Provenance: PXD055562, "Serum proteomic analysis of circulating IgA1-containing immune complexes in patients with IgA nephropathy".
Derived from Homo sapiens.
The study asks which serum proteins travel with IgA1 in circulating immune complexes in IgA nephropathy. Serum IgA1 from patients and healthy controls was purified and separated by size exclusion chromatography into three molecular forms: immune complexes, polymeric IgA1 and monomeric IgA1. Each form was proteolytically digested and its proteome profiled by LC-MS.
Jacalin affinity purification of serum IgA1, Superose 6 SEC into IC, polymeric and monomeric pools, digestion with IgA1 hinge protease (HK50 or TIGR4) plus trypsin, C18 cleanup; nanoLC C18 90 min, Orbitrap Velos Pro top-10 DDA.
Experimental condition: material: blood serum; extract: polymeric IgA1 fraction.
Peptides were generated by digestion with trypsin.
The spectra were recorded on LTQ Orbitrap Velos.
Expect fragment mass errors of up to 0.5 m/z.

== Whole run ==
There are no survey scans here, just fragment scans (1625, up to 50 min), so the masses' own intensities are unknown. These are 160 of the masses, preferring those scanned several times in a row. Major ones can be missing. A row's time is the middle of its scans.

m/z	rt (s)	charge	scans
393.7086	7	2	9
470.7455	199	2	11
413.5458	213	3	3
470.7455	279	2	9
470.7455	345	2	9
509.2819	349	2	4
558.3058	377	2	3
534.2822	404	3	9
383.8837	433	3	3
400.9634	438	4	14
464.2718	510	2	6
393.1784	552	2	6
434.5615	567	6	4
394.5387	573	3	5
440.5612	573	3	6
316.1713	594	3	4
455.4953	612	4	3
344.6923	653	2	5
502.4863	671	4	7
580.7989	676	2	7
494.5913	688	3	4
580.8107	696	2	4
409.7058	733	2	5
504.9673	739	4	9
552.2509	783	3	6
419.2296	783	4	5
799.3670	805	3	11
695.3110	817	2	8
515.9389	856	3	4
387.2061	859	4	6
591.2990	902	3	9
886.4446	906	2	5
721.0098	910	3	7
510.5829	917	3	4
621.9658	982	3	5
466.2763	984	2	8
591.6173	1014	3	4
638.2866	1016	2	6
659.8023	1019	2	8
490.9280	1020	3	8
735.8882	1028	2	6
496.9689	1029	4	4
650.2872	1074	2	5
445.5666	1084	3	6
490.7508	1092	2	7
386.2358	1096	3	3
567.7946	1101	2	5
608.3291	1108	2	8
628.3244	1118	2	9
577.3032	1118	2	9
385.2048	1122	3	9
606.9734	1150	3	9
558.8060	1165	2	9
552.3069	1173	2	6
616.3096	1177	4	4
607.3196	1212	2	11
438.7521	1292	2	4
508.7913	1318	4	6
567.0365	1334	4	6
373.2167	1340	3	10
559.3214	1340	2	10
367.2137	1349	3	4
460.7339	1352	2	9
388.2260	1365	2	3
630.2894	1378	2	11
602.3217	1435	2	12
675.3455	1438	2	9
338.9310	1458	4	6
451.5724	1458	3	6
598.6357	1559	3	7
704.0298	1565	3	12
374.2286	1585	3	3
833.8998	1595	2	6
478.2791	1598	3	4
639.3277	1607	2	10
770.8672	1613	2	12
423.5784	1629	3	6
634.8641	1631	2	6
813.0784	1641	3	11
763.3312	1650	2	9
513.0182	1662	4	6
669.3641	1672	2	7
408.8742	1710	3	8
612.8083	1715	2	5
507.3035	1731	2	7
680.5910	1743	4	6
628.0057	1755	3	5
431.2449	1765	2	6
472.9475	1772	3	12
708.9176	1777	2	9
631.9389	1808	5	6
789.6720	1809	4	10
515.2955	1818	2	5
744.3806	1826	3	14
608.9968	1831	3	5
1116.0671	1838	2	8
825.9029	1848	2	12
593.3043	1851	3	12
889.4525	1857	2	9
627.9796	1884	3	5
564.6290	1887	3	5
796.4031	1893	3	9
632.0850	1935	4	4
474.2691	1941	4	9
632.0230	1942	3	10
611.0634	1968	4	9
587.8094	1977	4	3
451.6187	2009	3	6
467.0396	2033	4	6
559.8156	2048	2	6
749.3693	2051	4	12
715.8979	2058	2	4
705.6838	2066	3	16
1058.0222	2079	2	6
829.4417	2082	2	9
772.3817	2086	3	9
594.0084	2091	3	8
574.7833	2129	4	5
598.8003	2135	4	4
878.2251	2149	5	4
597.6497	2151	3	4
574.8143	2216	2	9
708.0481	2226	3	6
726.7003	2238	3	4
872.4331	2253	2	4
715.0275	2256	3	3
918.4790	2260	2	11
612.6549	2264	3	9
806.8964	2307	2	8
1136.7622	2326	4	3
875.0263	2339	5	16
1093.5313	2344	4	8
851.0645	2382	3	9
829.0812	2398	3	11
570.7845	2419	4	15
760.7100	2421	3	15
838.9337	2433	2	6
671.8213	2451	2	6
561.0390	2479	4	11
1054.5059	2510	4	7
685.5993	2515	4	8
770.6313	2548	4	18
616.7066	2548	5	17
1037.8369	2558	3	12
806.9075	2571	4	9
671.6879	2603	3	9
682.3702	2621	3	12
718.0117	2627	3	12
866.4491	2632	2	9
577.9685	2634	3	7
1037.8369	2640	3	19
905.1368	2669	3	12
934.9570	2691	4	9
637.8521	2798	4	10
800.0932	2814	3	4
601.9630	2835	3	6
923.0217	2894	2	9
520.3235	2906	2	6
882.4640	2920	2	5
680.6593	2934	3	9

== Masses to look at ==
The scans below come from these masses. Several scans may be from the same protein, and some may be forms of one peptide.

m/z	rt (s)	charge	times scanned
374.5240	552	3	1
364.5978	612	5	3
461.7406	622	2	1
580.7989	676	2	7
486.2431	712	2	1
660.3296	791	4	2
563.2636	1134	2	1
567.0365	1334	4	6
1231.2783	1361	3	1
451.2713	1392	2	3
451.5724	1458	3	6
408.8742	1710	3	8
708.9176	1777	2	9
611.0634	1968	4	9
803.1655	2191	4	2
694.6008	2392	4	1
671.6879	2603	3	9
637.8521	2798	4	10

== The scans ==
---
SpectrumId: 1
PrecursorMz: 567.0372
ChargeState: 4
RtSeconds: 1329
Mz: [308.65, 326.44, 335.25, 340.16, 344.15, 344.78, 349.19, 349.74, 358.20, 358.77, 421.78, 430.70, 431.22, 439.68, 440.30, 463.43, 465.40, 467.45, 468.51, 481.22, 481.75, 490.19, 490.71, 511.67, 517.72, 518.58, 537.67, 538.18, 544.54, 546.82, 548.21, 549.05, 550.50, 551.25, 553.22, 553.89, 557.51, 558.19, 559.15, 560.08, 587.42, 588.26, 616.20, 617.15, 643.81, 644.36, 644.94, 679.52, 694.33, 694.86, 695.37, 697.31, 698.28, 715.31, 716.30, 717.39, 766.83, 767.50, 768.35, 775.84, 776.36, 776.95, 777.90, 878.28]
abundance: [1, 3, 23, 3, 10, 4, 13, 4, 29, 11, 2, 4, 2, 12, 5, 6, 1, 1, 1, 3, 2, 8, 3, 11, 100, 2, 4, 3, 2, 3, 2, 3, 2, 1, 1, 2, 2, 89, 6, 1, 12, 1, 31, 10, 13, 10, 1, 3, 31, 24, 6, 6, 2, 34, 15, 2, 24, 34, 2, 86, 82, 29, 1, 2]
Likeliest peptide: not identified

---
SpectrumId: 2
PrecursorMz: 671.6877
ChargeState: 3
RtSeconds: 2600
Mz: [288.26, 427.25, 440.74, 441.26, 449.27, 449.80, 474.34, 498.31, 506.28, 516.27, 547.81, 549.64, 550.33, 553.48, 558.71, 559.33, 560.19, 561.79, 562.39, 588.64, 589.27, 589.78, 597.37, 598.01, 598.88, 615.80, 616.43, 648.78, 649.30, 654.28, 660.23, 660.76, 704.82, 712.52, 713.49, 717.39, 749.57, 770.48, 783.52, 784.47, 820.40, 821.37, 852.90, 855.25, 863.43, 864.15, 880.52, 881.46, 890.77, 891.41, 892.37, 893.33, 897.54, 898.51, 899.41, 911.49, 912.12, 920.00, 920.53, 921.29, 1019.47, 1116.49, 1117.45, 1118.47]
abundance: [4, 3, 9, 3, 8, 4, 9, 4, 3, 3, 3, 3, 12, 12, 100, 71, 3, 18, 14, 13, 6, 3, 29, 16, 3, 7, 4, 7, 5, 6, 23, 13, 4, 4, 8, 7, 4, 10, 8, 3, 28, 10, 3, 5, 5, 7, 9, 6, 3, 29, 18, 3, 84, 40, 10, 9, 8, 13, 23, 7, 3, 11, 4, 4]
Likeliest peptide: FVRLPVANPQACENWLR
Confidence: high, 99%
From: Complement C1r subcomponent (C1R, P00736)
Annotation: y9^2 (558.71), b8 (897.54), b8 isotope (898.51), b11^2 (597.37), y7 (891.41), y6 (820.40), b10^2 (561.79), y7 isotope (892.37), b16^2 (920.00), y9 (1116.49), y6 isotope (821.37), b14^2 (770.48), b8-17 (880.52), b8-17^2 or b8-18^2 (440.74), y3 (474.34), b7 (783.52), b8^2 (449.27), b13^2 (713.49), y5 (717.39), y10^2 (615.80), b12^2 (648.78), b8-17 isotope (881.46), b15^2 (863.43), y13^2 (749.57), y9 isotope (1117.45), b6 (712.52), y2 (288.26), b7 isotope (784.47), y8 (1019.47), b4 (516.27)

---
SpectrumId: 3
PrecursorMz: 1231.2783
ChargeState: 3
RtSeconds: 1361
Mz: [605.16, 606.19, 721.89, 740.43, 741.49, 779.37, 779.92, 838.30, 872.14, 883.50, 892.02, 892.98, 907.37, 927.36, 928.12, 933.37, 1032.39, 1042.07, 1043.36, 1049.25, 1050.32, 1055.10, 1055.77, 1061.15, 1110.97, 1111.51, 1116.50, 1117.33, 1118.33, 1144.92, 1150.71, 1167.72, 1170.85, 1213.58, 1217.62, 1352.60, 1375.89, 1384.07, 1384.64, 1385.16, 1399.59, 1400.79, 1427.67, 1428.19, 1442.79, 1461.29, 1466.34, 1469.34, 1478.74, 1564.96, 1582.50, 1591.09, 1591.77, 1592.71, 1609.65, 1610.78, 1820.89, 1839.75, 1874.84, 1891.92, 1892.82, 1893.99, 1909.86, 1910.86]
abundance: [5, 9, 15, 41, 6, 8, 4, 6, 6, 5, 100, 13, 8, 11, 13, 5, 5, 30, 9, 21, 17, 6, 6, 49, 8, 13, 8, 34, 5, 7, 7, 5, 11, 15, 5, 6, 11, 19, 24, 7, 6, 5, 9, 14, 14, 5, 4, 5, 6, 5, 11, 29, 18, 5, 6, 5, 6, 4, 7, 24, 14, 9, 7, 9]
Likeliest peptide: LLDFLCRQQCMEELVSLITQDPPLDMEEKVR
Confidence: fairly high, 90%
From: Serine/threonine-protein phosphatase 6 regulatory subunit 2 (PPP6R2, O75170)
Annotation: y15^2 or b23^3 (892.02), y18^2 (1042.07), b24-18^2 (1384.64), b16-17 (1891.92), b13-18 (1591.77), y10 (1213.58), b16-17 isotope (1892.82), y13^2 (779.37), y9 (1116.50), b13 (1609.65), b13 isotope (1610.78), y15-18^2 (883.50)

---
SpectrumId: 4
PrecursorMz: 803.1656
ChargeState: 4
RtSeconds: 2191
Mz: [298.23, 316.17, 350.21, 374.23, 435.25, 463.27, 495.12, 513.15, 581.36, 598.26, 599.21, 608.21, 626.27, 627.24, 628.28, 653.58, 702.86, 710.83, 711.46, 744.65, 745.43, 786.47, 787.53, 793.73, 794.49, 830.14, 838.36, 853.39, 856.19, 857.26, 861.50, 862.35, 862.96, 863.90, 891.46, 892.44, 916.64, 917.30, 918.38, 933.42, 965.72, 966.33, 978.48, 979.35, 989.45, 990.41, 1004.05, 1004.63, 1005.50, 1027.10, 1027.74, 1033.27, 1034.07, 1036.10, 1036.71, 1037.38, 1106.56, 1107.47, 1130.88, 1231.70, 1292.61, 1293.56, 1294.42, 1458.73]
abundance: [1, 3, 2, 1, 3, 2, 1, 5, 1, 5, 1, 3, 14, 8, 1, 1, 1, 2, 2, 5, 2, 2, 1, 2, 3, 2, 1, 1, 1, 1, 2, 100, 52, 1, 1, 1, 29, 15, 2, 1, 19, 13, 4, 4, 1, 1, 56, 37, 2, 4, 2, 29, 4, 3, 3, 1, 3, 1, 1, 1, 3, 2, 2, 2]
Likeliest peptide: TLISITQAKPESESSFLCASSDGILWNLAK
Confidence: fairly high, 90%
From: Telomerase protein component 1 (TEP1, Q99973)
Annotation: b19^2 (1004.05), y16^2 (862.96), b17^2 (916.64), b12-18^2 (626.27), y6 (744.65), b10-17 (1036.71), y5^2 (316.17)

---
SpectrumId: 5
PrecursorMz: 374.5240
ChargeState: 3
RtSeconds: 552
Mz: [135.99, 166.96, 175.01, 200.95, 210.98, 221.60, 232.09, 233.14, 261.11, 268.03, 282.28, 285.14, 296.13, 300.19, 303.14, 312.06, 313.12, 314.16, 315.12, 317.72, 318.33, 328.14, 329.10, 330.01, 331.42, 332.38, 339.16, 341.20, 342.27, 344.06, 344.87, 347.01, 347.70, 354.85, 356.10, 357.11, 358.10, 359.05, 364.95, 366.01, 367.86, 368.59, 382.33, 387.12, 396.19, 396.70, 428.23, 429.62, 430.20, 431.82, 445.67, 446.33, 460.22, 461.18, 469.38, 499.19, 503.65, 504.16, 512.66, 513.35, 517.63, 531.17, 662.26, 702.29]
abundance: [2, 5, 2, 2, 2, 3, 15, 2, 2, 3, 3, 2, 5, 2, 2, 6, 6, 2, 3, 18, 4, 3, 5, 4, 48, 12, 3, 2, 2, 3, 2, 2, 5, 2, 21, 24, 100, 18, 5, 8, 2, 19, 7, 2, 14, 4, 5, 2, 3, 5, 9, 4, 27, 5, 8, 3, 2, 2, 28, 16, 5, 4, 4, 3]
Likeliest peptide: PSKDYAEVGR
Confidence: high, 99%
From: Haptoglobin (HP, P00738)
Annotation: y3 or b6^2 (331.42), y9^2 (512.66), y4 (460.22), p-18^3 (368.59), y2 (232.09), b7^2 or y7-18^2 (396.19), b8^2 (445.67), y8^2 (469.38), y6^2 (347.70), y4 isotope (461.18), b4 (428.23), b6 (662.26), y5 (531.17), imm(Y) (135.99)

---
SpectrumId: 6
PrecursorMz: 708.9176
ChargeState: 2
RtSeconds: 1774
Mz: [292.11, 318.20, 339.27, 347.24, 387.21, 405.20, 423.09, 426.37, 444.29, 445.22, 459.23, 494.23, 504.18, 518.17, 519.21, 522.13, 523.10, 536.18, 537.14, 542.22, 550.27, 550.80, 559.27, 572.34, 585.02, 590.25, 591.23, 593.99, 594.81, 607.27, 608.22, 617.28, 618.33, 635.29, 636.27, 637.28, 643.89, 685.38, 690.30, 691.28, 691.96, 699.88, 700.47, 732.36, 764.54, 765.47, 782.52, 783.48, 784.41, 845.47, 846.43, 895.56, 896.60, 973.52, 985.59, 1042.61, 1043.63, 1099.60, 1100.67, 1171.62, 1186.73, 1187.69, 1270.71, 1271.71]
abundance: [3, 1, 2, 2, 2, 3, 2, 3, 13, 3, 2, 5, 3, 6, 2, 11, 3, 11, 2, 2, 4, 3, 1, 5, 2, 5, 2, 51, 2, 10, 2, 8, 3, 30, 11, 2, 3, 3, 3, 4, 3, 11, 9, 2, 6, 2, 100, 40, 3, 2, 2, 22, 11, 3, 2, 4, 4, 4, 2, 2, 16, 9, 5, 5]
Likeliest peptide: MVSGFIPLKPTVK
Confidence: high, 99%
From: Alpha-2-macroglobulin (A2M, P01023) (or a close relative)
Annotation: y7 (782.52), y11^2 (593.99), y7 isotope (783.48), b6 (635.29), y8 (895.56), y11 (1186.73), y4 (444.29), b5 (522.13), p-18^2 (699.88), y8 isotope (896.60), b6 isotope (636.27), a6 (607.27), y11 isotope (1187.69), b6-18 (617.28), y7-18 (764.54), b12 (1270.71), a5 (494.23), y5 (572.34), b12 isotope (1271.71), y10 (1099.60), b5 isotope (523.10), b9 (973.52), b5-18 (504.18), b6-18 isotope (618.33), y4 isotope (445.22), y6 (685.38), b8 (845.47), y10 isotope (1100.67), b11 (1171.62), b8 isotope (846.43), b7 (732.36)

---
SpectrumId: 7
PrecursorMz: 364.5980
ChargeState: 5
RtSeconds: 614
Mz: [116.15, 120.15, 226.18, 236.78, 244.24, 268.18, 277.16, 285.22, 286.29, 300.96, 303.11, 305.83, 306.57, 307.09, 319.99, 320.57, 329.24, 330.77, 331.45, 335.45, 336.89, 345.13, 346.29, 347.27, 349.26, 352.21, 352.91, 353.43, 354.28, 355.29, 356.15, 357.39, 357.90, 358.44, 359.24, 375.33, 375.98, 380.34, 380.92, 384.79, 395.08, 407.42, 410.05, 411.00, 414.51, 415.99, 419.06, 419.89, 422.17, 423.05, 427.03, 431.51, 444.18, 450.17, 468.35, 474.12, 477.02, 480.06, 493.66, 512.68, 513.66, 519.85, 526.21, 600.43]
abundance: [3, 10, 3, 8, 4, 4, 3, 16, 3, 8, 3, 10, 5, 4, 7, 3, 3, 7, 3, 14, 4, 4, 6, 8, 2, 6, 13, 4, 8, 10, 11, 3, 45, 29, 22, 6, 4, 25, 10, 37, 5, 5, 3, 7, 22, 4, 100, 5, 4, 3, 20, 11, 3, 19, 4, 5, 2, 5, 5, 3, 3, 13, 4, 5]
Likeliest peptide: no peptide assigned

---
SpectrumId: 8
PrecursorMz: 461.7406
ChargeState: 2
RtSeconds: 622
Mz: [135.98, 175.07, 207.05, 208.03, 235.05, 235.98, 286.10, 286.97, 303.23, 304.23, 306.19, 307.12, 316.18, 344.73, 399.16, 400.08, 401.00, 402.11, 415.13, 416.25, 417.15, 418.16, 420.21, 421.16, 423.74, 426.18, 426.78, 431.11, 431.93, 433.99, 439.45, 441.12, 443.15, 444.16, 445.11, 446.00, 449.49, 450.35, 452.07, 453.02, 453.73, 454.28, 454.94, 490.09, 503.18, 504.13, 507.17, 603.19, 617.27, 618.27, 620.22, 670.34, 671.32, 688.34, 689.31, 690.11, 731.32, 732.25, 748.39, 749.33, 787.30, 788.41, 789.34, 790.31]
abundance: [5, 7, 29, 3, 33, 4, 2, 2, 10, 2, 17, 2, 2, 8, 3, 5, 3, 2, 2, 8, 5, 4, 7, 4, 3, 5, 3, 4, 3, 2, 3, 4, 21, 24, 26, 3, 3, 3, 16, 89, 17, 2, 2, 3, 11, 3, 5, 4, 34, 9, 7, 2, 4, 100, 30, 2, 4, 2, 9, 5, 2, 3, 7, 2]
Likeliest peptide: no peptide assigned

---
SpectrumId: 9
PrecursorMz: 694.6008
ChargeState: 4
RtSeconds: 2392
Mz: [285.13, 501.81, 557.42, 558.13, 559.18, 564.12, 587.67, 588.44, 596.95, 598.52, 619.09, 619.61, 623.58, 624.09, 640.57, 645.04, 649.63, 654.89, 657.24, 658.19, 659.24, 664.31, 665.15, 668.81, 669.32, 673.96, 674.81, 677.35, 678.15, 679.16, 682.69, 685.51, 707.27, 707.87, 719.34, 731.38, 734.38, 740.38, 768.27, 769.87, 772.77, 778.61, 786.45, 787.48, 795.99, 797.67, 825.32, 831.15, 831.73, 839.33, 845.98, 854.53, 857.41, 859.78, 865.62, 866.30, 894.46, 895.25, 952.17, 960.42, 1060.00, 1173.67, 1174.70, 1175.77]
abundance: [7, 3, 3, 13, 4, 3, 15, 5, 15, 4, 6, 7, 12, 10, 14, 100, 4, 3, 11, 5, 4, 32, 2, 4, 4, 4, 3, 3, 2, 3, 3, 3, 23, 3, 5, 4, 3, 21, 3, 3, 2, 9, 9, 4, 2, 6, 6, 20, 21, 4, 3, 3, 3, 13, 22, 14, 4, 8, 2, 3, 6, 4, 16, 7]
Likeliest peptide: TIDRLAGKPTHVNVSVVMAEVDGTCY
Confidence: high, 99%
From: Isoform 1 of Immunoglobulin heavy constant alpha 1 (IGHA1, P01876-1)
Annotation: b12^2 (645.04), b19^3 (664.31), b20^3 (707.27), b25^3 (865.62), b21^3 (740.38), b24^3 (831.15), b17^3 (596.95), b18^3 (640.57), y5 (558.13), y6 (657.24), y7 or b15-18^2 (786.45), b22^3 (778.61), y2 (285.13), y6 isotope (658.19), b11-17 (1173.67), y5 isotope (559.18), y8-18 (839.33), y7-18 (768.27), y8 (857.41)

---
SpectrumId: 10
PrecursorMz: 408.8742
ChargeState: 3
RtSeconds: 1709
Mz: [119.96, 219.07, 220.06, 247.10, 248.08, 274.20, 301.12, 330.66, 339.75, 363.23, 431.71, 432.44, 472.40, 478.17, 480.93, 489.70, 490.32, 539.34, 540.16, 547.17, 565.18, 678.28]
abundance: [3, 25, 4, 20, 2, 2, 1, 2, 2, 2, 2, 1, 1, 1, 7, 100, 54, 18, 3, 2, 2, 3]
Likeliest peptide: FVYHLSDLCK
Confidence: high, 99%
From: Immunoglobulin J chain (JCHAIN, P01591)
Annotation: y8^2 (489.70), a2 (219.07), b2 (247.10), y9^2 (539.34), y6 (678.28), y5 (565.18), b4 (547.17), y6^2 (339.75), y3 (363.23), b7^2 (431.71), y4 (478.17)

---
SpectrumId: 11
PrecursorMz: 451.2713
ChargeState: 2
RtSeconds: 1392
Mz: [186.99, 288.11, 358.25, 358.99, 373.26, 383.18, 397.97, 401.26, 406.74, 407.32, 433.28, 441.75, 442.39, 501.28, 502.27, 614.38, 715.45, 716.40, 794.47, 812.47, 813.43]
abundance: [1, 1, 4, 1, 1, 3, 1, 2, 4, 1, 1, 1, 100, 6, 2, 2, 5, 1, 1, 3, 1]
Likeliest peptide: DAVDKLLK
Confidence: fairly high, 90%
From: Protein S100-P (S100P, P25815)
Annotation: p-18^2 (442.39), y6 (715.45), y6^2 (358.25), b4-18 (383.18), a6 (614.38), y6 isotope (716.40)

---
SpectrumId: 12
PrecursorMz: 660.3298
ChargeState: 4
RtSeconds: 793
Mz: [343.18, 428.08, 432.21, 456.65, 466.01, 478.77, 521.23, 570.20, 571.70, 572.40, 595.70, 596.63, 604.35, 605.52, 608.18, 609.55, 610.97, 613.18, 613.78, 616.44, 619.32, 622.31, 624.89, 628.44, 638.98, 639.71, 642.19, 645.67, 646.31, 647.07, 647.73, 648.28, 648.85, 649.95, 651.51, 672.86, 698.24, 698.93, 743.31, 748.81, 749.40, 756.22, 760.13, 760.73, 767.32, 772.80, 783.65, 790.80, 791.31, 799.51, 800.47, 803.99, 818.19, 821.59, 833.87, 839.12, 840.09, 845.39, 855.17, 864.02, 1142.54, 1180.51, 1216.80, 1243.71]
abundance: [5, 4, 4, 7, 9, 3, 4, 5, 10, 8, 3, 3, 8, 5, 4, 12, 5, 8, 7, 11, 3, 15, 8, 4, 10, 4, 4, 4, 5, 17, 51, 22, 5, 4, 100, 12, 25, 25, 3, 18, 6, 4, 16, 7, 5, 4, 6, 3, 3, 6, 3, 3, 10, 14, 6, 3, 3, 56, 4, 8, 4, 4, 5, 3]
Likeliest peptide: QEQEASPDRTTLYSLM(ox)MKPIQR
Confidence: low, 50%
Alternative assignments: QEQEASPDRTTLYSLMM(ox)KPIQR (low, 40%)
From: Rho guanine nucleotide exchange factor 10 (ARHGEF10, O15013)
Annotation under the best match: y11^2 (698.24), y12^2 (748.81), b13^2 (760.13), b11^2 (622.31), b10^2 (571.70), y11^3 (466.01), b11-18^2 (613.18), y13^2 (799.51), b10 (1142.54), b14^2 (803.99), b11 (1243.71)

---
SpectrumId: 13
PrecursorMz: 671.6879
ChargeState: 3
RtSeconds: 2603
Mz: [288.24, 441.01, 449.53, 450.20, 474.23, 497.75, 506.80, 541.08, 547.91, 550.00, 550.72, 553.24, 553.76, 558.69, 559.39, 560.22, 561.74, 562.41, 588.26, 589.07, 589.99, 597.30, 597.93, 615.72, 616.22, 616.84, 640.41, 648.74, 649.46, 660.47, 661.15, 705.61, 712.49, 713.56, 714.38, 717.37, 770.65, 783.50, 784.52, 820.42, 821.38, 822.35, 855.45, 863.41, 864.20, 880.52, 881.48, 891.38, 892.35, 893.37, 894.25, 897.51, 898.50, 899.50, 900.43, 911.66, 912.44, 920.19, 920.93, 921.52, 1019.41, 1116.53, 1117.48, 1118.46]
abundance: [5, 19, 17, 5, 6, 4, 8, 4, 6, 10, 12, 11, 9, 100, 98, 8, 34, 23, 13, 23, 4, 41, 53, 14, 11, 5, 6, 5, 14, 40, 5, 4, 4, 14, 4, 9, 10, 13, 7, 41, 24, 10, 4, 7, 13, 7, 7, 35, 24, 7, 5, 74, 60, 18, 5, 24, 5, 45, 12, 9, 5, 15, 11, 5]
Same precursor as scan 2 and at about the same time. Shared peaks include scan 2's y3, y5, y6, y7, y8, y9, y9^2 and y10^2.
Likeliest peptide: FVRLPVANPQACENWLR
Confidence: high, 99%
From: Complement C1r subcomponent (C1R, P00736)
Annotation: y9^2 (558.69), b8 (897.51), b16^2 (920.19), b11^2 (597.30), y6 (820.42), y7 (891.38), b10^2 (561.74), y6 isotope (821.38), y7 isotope (892.35), b8^2 (449.53), y9 (1116.53), y10^2 (615.72), b13^2 (713.56), b7 (783.50), y4 (588.26), y9 isotope (1117.48), b14^2 (770.65), y9-18^2 (550.00), y5 (717.37), b8-17 (880.52), b7 isotope (784.52), b15^2 (863.41), y3 (474.23), y2 (288.24), y8 (1019.41), b6 (712.49), b9^2 (497.75)

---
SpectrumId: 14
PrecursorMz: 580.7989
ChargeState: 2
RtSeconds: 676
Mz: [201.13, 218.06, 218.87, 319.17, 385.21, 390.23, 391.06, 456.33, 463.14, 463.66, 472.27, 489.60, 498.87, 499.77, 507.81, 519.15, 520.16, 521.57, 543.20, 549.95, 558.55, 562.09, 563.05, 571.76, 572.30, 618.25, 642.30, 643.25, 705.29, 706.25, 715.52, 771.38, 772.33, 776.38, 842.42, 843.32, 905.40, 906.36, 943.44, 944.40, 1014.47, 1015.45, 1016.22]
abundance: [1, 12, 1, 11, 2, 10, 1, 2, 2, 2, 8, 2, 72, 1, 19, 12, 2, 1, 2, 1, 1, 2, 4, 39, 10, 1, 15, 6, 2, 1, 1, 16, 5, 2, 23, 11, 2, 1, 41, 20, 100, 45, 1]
Likeliest peptide: GKDPTSGAKDGK
Confidence: very low, 35%
Alternative assignments: RKEEVEENK (very low, 15%)
From: WD repeat-containing protein 91 (WDR91, A4D1P6), if the peptide is right
Annotation under the best match: b11 (1014.47), b11-18^2 (498.87), b11 isotope (1015.45), p-18^2 (571.76), b9 (842.42), b11^2 (507.81), y3 (319.17), b9 isotope (843.32), b7 (643.25), y11-18^2 (543.20)

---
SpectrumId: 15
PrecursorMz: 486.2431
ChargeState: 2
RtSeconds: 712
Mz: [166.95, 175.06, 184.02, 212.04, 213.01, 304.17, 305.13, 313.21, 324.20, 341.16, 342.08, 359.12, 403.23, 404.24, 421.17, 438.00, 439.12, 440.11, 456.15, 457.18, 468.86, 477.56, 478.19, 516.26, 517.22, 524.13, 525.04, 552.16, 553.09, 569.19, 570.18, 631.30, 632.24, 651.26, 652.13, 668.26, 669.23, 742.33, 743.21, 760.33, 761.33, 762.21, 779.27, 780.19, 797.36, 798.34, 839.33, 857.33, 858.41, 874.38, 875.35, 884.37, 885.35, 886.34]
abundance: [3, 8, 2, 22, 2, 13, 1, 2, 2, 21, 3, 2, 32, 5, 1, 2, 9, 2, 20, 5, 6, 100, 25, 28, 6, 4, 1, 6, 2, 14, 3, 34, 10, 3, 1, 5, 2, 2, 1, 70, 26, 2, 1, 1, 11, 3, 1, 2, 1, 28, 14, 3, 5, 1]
Likeliest peptide: IPDEINDR
Confidence: medium, 75%
Alternative assignments: DNIPEDLR (very low, 15%)
Annotation under the best match: p-18^2 (477.56), y6 (761.33), p-17^2 (478.19), b7 (797.36), y1 (175.06), b7 isotope (798.34), y6 isotope (762.21)

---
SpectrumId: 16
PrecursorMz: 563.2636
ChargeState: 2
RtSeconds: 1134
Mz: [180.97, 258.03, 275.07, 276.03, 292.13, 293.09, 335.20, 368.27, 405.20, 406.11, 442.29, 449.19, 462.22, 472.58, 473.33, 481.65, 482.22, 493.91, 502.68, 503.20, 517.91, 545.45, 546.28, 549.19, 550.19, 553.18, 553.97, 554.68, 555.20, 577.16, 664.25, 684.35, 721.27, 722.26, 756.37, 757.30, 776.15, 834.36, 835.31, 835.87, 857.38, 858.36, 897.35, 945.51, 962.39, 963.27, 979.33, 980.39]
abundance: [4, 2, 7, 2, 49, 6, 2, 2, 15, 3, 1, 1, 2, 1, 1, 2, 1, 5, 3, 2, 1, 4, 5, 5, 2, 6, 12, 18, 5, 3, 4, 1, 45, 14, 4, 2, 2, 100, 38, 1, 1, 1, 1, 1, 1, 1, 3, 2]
Likeliest peptide: CSTRTDVSEK
Confidence: fairly high, 90%
From: Transcriptional activator GLI3 (GLI3, P10071)
Annotation: y7 (834.36), b3 (292.13), y7 isotope (835.31), p-18^2 (553.97), b5 (549.19), b6 (664.25), b9 (979.33), y9-18^2 (502.68), y5 (577.16), y4 (462.22), b5 isotope (550.19), b9 isotope (980.39)

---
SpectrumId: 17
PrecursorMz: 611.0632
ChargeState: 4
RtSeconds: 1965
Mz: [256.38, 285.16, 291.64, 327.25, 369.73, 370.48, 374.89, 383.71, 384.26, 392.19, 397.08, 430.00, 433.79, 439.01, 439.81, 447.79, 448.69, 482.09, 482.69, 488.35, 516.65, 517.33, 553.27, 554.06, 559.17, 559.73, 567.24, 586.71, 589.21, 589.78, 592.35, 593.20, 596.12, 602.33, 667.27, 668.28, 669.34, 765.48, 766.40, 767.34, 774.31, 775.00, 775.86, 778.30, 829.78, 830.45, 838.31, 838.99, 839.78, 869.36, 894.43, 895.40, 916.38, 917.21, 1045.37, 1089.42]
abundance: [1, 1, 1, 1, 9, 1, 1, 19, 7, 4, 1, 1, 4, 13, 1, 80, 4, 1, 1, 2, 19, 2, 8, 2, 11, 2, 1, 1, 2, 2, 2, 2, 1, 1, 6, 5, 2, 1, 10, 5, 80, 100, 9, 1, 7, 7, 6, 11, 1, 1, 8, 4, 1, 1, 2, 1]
Likeliest peptide: TPKSPVGVQPILNEHTFCAGMSK
Confidence: high, 99%
From: Haptoglobin (HP, P00738)
Annotation: b9^2 (447.79), y14^2 (774.31), b8^2 (383.71), y14^3 (516.65), y15^3 (559.17), b8 (766.40), b9 (894.43), b11^2 or y15-18^3 (553.27), y15^2 (838.31), b7 (667.27), b8 isotope (767.34), b9 isotope (895.40)

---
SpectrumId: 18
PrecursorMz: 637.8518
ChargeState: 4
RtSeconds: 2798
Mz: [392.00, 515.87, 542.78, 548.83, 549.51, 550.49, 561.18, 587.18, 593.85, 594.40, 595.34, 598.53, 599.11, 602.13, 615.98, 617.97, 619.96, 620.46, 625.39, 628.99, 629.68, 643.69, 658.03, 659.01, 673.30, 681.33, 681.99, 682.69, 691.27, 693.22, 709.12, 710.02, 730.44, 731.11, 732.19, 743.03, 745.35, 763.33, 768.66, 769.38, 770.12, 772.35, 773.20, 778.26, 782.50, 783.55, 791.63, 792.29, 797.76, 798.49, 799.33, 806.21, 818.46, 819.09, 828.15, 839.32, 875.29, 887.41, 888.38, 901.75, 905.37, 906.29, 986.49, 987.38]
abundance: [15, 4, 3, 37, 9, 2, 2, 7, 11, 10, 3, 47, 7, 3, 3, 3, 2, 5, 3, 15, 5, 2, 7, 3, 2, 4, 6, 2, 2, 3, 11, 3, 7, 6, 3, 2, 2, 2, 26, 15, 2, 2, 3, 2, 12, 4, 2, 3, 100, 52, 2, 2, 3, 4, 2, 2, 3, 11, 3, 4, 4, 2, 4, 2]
Likeliest peptide: SASNM(ox)AIVDVKMVSGFIPLKPTVK
Confidence: fairly high, 95%
From: Alpha-2-macroglobulin (A2M, P01023)
Annotation: y22^3 (797.76), y15^3 (548.83), y21^3 or b22^3 (768.66), y7^2 (392.00), y7 (782.50), y13^2 (709.12), b9-18 (887.41), y11^2 (593.85), b9 (905.37), y7 isotope (783.55), b7 (691.27), b9 isotope (906.29)

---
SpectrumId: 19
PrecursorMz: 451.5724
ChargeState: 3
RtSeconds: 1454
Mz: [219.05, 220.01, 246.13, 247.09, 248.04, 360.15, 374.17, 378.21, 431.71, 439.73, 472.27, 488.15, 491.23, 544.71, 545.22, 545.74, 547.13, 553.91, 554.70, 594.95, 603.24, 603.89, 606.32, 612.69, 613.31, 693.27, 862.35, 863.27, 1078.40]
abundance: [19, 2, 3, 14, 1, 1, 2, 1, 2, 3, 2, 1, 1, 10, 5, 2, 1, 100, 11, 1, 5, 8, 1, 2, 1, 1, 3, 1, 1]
Compared with scan 10, the neutral mass is about 128.09 Da heavier. Recurring here: scan 10's b2. Moved by the same mass, divided by the ion's charge: scan 10's y3 to 491.23 (y4 here), y4 to 606.32 (y5 here), y5 to 693.27 (y6 here), y8^2 to 553.91 (y9^2 here), y9^2 to 603.24 (y10^2 here).
Likeliest peptide: FVYHLSDLCKK
Confidence: high, 99%
From: Immunoglobulin J chain (JCHAIN, P01591)
Annotation: y9^2 (553.91), a2 (219.05), b2 (247.09), y9-18^2 (544.71), y10^2 (603.24), y4^2 (246.13), b7 (862.35), y3 (378.21), b7 isotope (863.27), y5 (606.32), y6 (693.27), y4 (491.23)

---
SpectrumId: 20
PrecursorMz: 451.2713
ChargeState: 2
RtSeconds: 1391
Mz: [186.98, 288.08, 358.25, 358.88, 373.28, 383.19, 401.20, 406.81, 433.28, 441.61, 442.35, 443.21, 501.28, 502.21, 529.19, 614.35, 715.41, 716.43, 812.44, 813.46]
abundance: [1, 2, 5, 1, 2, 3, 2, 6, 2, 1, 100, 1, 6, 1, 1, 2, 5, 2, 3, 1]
Likeliest peptide: DAVDKLLK
Confidence: fairly high, 90%
From: Protein S100-P (S100P, P25815)
Annotation: p-18^2 (442.35), y4 (501.28), y6^2 (358.25), y6 (715.41), b4-18 (383.19), a6 (614.35), y6 isotope (716.43), b2 (186.98), y4 isotope (502.21), b5 (529.19)

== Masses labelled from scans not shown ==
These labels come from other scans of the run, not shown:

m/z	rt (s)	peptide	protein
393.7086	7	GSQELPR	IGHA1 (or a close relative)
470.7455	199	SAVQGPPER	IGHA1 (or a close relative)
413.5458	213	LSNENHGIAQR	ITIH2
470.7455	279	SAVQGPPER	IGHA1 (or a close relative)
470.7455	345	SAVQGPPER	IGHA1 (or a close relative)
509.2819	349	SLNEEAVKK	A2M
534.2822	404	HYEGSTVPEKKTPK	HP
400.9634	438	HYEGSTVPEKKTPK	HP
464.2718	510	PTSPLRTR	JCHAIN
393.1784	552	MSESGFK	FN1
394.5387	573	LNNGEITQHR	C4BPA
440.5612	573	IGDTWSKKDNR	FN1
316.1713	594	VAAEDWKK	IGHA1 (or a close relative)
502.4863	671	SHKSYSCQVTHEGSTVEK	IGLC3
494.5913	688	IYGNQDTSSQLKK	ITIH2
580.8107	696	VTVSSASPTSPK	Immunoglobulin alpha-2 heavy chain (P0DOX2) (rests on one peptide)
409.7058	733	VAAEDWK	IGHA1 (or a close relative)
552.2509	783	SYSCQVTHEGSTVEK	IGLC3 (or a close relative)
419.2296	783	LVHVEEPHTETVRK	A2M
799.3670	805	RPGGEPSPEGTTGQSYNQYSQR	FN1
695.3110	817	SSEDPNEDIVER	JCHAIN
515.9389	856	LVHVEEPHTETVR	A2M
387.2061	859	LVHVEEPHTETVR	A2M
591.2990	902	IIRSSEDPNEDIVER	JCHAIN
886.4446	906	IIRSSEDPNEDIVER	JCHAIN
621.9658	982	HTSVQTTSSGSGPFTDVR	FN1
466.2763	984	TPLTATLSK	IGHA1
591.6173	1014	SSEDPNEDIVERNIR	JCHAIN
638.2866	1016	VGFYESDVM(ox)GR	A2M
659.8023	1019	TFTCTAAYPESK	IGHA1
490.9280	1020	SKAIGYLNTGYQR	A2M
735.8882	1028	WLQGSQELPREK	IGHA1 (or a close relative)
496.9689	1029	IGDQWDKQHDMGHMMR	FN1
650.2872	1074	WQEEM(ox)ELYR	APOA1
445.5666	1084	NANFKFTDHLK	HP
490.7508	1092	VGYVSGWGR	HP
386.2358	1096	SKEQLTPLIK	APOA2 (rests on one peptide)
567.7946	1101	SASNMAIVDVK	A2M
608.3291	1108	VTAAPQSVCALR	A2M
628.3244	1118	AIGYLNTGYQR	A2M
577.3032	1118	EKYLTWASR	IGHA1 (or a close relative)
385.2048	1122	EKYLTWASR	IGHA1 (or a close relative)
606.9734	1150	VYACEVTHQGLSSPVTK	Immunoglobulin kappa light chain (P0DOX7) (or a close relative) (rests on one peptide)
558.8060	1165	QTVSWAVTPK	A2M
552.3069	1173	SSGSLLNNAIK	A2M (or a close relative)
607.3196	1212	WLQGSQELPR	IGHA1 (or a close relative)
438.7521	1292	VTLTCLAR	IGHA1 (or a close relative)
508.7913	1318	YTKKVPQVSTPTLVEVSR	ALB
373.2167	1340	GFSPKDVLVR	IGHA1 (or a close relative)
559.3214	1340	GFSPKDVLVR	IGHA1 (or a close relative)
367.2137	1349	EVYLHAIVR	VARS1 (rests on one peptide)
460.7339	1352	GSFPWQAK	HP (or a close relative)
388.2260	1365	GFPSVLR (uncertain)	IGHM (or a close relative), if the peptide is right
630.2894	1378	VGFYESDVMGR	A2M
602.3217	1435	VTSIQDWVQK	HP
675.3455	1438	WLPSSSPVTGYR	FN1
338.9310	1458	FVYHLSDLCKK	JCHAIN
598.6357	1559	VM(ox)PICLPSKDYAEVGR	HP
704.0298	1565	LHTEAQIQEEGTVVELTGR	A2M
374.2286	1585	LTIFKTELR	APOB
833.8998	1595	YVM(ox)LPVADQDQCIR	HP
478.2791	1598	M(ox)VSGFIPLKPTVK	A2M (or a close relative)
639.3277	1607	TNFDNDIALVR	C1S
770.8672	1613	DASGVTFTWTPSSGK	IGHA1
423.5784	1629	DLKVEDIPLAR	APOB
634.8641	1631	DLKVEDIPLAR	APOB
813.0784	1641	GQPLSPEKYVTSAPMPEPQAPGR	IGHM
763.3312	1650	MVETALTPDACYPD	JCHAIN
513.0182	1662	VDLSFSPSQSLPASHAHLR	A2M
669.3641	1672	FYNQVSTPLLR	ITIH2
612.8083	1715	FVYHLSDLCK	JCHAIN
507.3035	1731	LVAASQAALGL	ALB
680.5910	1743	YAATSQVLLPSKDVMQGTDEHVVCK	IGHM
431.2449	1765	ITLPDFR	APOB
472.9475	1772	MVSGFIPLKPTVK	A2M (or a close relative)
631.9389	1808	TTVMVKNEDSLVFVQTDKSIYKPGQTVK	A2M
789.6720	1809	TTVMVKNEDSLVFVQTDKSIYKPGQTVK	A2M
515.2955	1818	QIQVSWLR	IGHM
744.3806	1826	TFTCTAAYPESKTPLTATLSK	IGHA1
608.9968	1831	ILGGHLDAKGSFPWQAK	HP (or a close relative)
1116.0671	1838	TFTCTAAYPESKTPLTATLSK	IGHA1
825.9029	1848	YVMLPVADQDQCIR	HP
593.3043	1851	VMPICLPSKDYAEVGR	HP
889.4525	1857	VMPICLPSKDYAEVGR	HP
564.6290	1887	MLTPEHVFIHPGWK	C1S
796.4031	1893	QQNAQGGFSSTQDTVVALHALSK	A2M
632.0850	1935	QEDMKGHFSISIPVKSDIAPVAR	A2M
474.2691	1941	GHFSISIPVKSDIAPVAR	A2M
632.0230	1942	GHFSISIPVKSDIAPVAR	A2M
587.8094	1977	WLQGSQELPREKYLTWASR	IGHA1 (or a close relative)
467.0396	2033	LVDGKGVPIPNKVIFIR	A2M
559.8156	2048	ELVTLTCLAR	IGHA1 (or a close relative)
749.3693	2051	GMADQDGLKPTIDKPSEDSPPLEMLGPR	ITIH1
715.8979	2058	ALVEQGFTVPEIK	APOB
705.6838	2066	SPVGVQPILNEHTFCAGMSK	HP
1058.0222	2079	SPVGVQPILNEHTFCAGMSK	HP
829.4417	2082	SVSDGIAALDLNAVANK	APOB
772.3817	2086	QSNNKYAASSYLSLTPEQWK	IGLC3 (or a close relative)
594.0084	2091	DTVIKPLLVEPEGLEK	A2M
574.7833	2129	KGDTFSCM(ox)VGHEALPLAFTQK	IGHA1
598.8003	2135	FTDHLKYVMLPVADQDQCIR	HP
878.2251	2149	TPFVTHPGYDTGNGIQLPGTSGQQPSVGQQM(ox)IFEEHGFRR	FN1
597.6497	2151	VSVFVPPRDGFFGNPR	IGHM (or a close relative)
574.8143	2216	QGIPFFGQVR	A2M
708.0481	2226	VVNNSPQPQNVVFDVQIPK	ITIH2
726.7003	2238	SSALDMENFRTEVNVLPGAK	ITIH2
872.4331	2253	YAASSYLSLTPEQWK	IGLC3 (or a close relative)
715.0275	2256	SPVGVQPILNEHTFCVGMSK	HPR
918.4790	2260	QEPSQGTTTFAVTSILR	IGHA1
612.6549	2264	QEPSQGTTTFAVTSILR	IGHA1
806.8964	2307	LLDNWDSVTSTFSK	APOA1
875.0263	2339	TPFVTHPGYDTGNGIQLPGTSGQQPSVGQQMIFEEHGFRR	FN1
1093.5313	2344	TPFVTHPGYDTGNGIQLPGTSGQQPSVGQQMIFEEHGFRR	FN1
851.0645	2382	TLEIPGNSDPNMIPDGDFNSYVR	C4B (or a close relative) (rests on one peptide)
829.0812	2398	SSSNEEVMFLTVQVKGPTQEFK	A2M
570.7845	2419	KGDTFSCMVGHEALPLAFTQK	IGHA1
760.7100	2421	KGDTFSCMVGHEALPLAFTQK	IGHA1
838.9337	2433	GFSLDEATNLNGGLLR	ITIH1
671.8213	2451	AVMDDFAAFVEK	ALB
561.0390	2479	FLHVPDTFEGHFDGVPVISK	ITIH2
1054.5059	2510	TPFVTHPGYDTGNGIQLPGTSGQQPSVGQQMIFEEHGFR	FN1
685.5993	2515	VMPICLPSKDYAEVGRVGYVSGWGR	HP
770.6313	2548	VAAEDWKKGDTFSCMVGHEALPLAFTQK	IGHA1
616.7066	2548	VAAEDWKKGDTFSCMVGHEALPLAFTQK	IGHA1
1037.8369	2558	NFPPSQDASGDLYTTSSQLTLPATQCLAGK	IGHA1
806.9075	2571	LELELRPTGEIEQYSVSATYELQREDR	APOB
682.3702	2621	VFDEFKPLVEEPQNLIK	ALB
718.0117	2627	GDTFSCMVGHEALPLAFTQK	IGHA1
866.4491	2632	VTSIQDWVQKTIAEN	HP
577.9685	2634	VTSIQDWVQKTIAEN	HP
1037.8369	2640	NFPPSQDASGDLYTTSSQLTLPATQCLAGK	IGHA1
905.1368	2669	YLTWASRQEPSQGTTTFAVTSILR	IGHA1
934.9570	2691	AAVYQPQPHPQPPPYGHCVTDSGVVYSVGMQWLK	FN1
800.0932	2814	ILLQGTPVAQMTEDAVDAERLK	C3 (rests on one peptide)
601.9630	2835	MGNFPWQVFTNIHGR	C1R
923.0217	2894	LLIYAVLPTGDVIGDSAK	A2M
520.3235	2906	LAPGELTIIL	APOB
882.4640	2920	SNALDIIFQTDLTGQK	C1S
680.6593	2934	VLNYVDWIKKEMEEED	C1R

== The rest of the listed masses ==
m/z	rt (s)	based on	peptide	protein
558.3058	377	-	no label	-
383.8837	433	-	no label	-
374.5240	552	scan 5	PSKDYAEVGR	HP
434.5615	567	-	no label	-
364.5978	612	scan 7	no label	-
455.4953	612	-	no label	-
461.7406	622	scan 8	no label	-
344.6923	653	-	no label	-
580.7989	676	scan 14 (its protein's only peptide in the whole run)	GKDPTSGAKDGK (only a guess)	WDR91, if the peptide is right (rests on one peptide)
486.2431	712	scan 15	IPDEINDR (uncertain)	-
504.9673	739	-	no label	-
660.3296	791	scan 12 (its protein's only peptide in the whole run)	QEQEASPDRTTLYSLM(ox)MKPIQR (site uncertain)	ARHGEF10 (rests on one peptide)
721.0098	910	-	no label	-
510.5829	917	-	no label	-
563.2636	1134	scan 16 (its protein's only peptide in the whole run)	CSTRTDVSEK	GLI3 (rests on one peptide)
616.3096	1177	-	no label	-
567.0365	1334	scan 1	no label	-
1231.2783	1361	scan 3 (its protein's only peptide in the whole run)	LLDFLCRQQCMEELVSLITQDPPLDMEEKVR	PPP6R2 (rests on one peptide)
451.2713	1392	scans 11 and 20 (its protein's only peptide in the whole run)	DAVDKLLK	S100P (rests on one peptide)
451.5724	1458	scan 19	FVYHLSDLCKK	JCHAIN
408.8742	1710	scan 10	FVYHLSDLCK	JCHAIN
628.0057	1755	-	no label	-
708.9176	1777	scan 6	MVSGFIPLKPTVK	A2M (or a close relative)
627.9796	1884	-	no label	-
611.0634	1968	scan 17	TPKSPVGVQPILNEHTFCAGMSK	HP
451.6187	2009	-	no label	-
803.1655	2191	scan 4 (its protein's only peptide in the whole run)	TLISITQAKPESESSFLCASSDGILWNLAK	TEP1 (rests on one peptide)
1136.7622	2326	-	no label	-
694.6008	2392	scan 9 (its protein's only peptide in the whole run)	TIDRLAGKPTHVNVSVVMAEVDGTCY	IGHA1 (rests on one peptide)
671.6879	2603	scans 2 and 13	FVRLPVANPQACENWLR	C1R
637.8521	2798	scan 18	SASNM(ox)AIVDVKMVSGFIPLKPTVK	A2M

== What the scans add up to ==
- Scans 5 and 17: 2 peptides of Haptoglobin (HP, P00738). These scans cover residues 268-277 and 323-345 of its 406 residues.
- Scans 6 and 18: 2 peptides of Alpha-2-macroglobulin (A2M, P01023). These scans cover residues 1374-1397 of its 1474 residues. 1 of the peptides could also come from a close relative.
- Scans 10 and 19: 2 peptides of Immunoglobulin J chain (JCHAIN, P01591). These scans cover residues 83-93 of its 159 residues.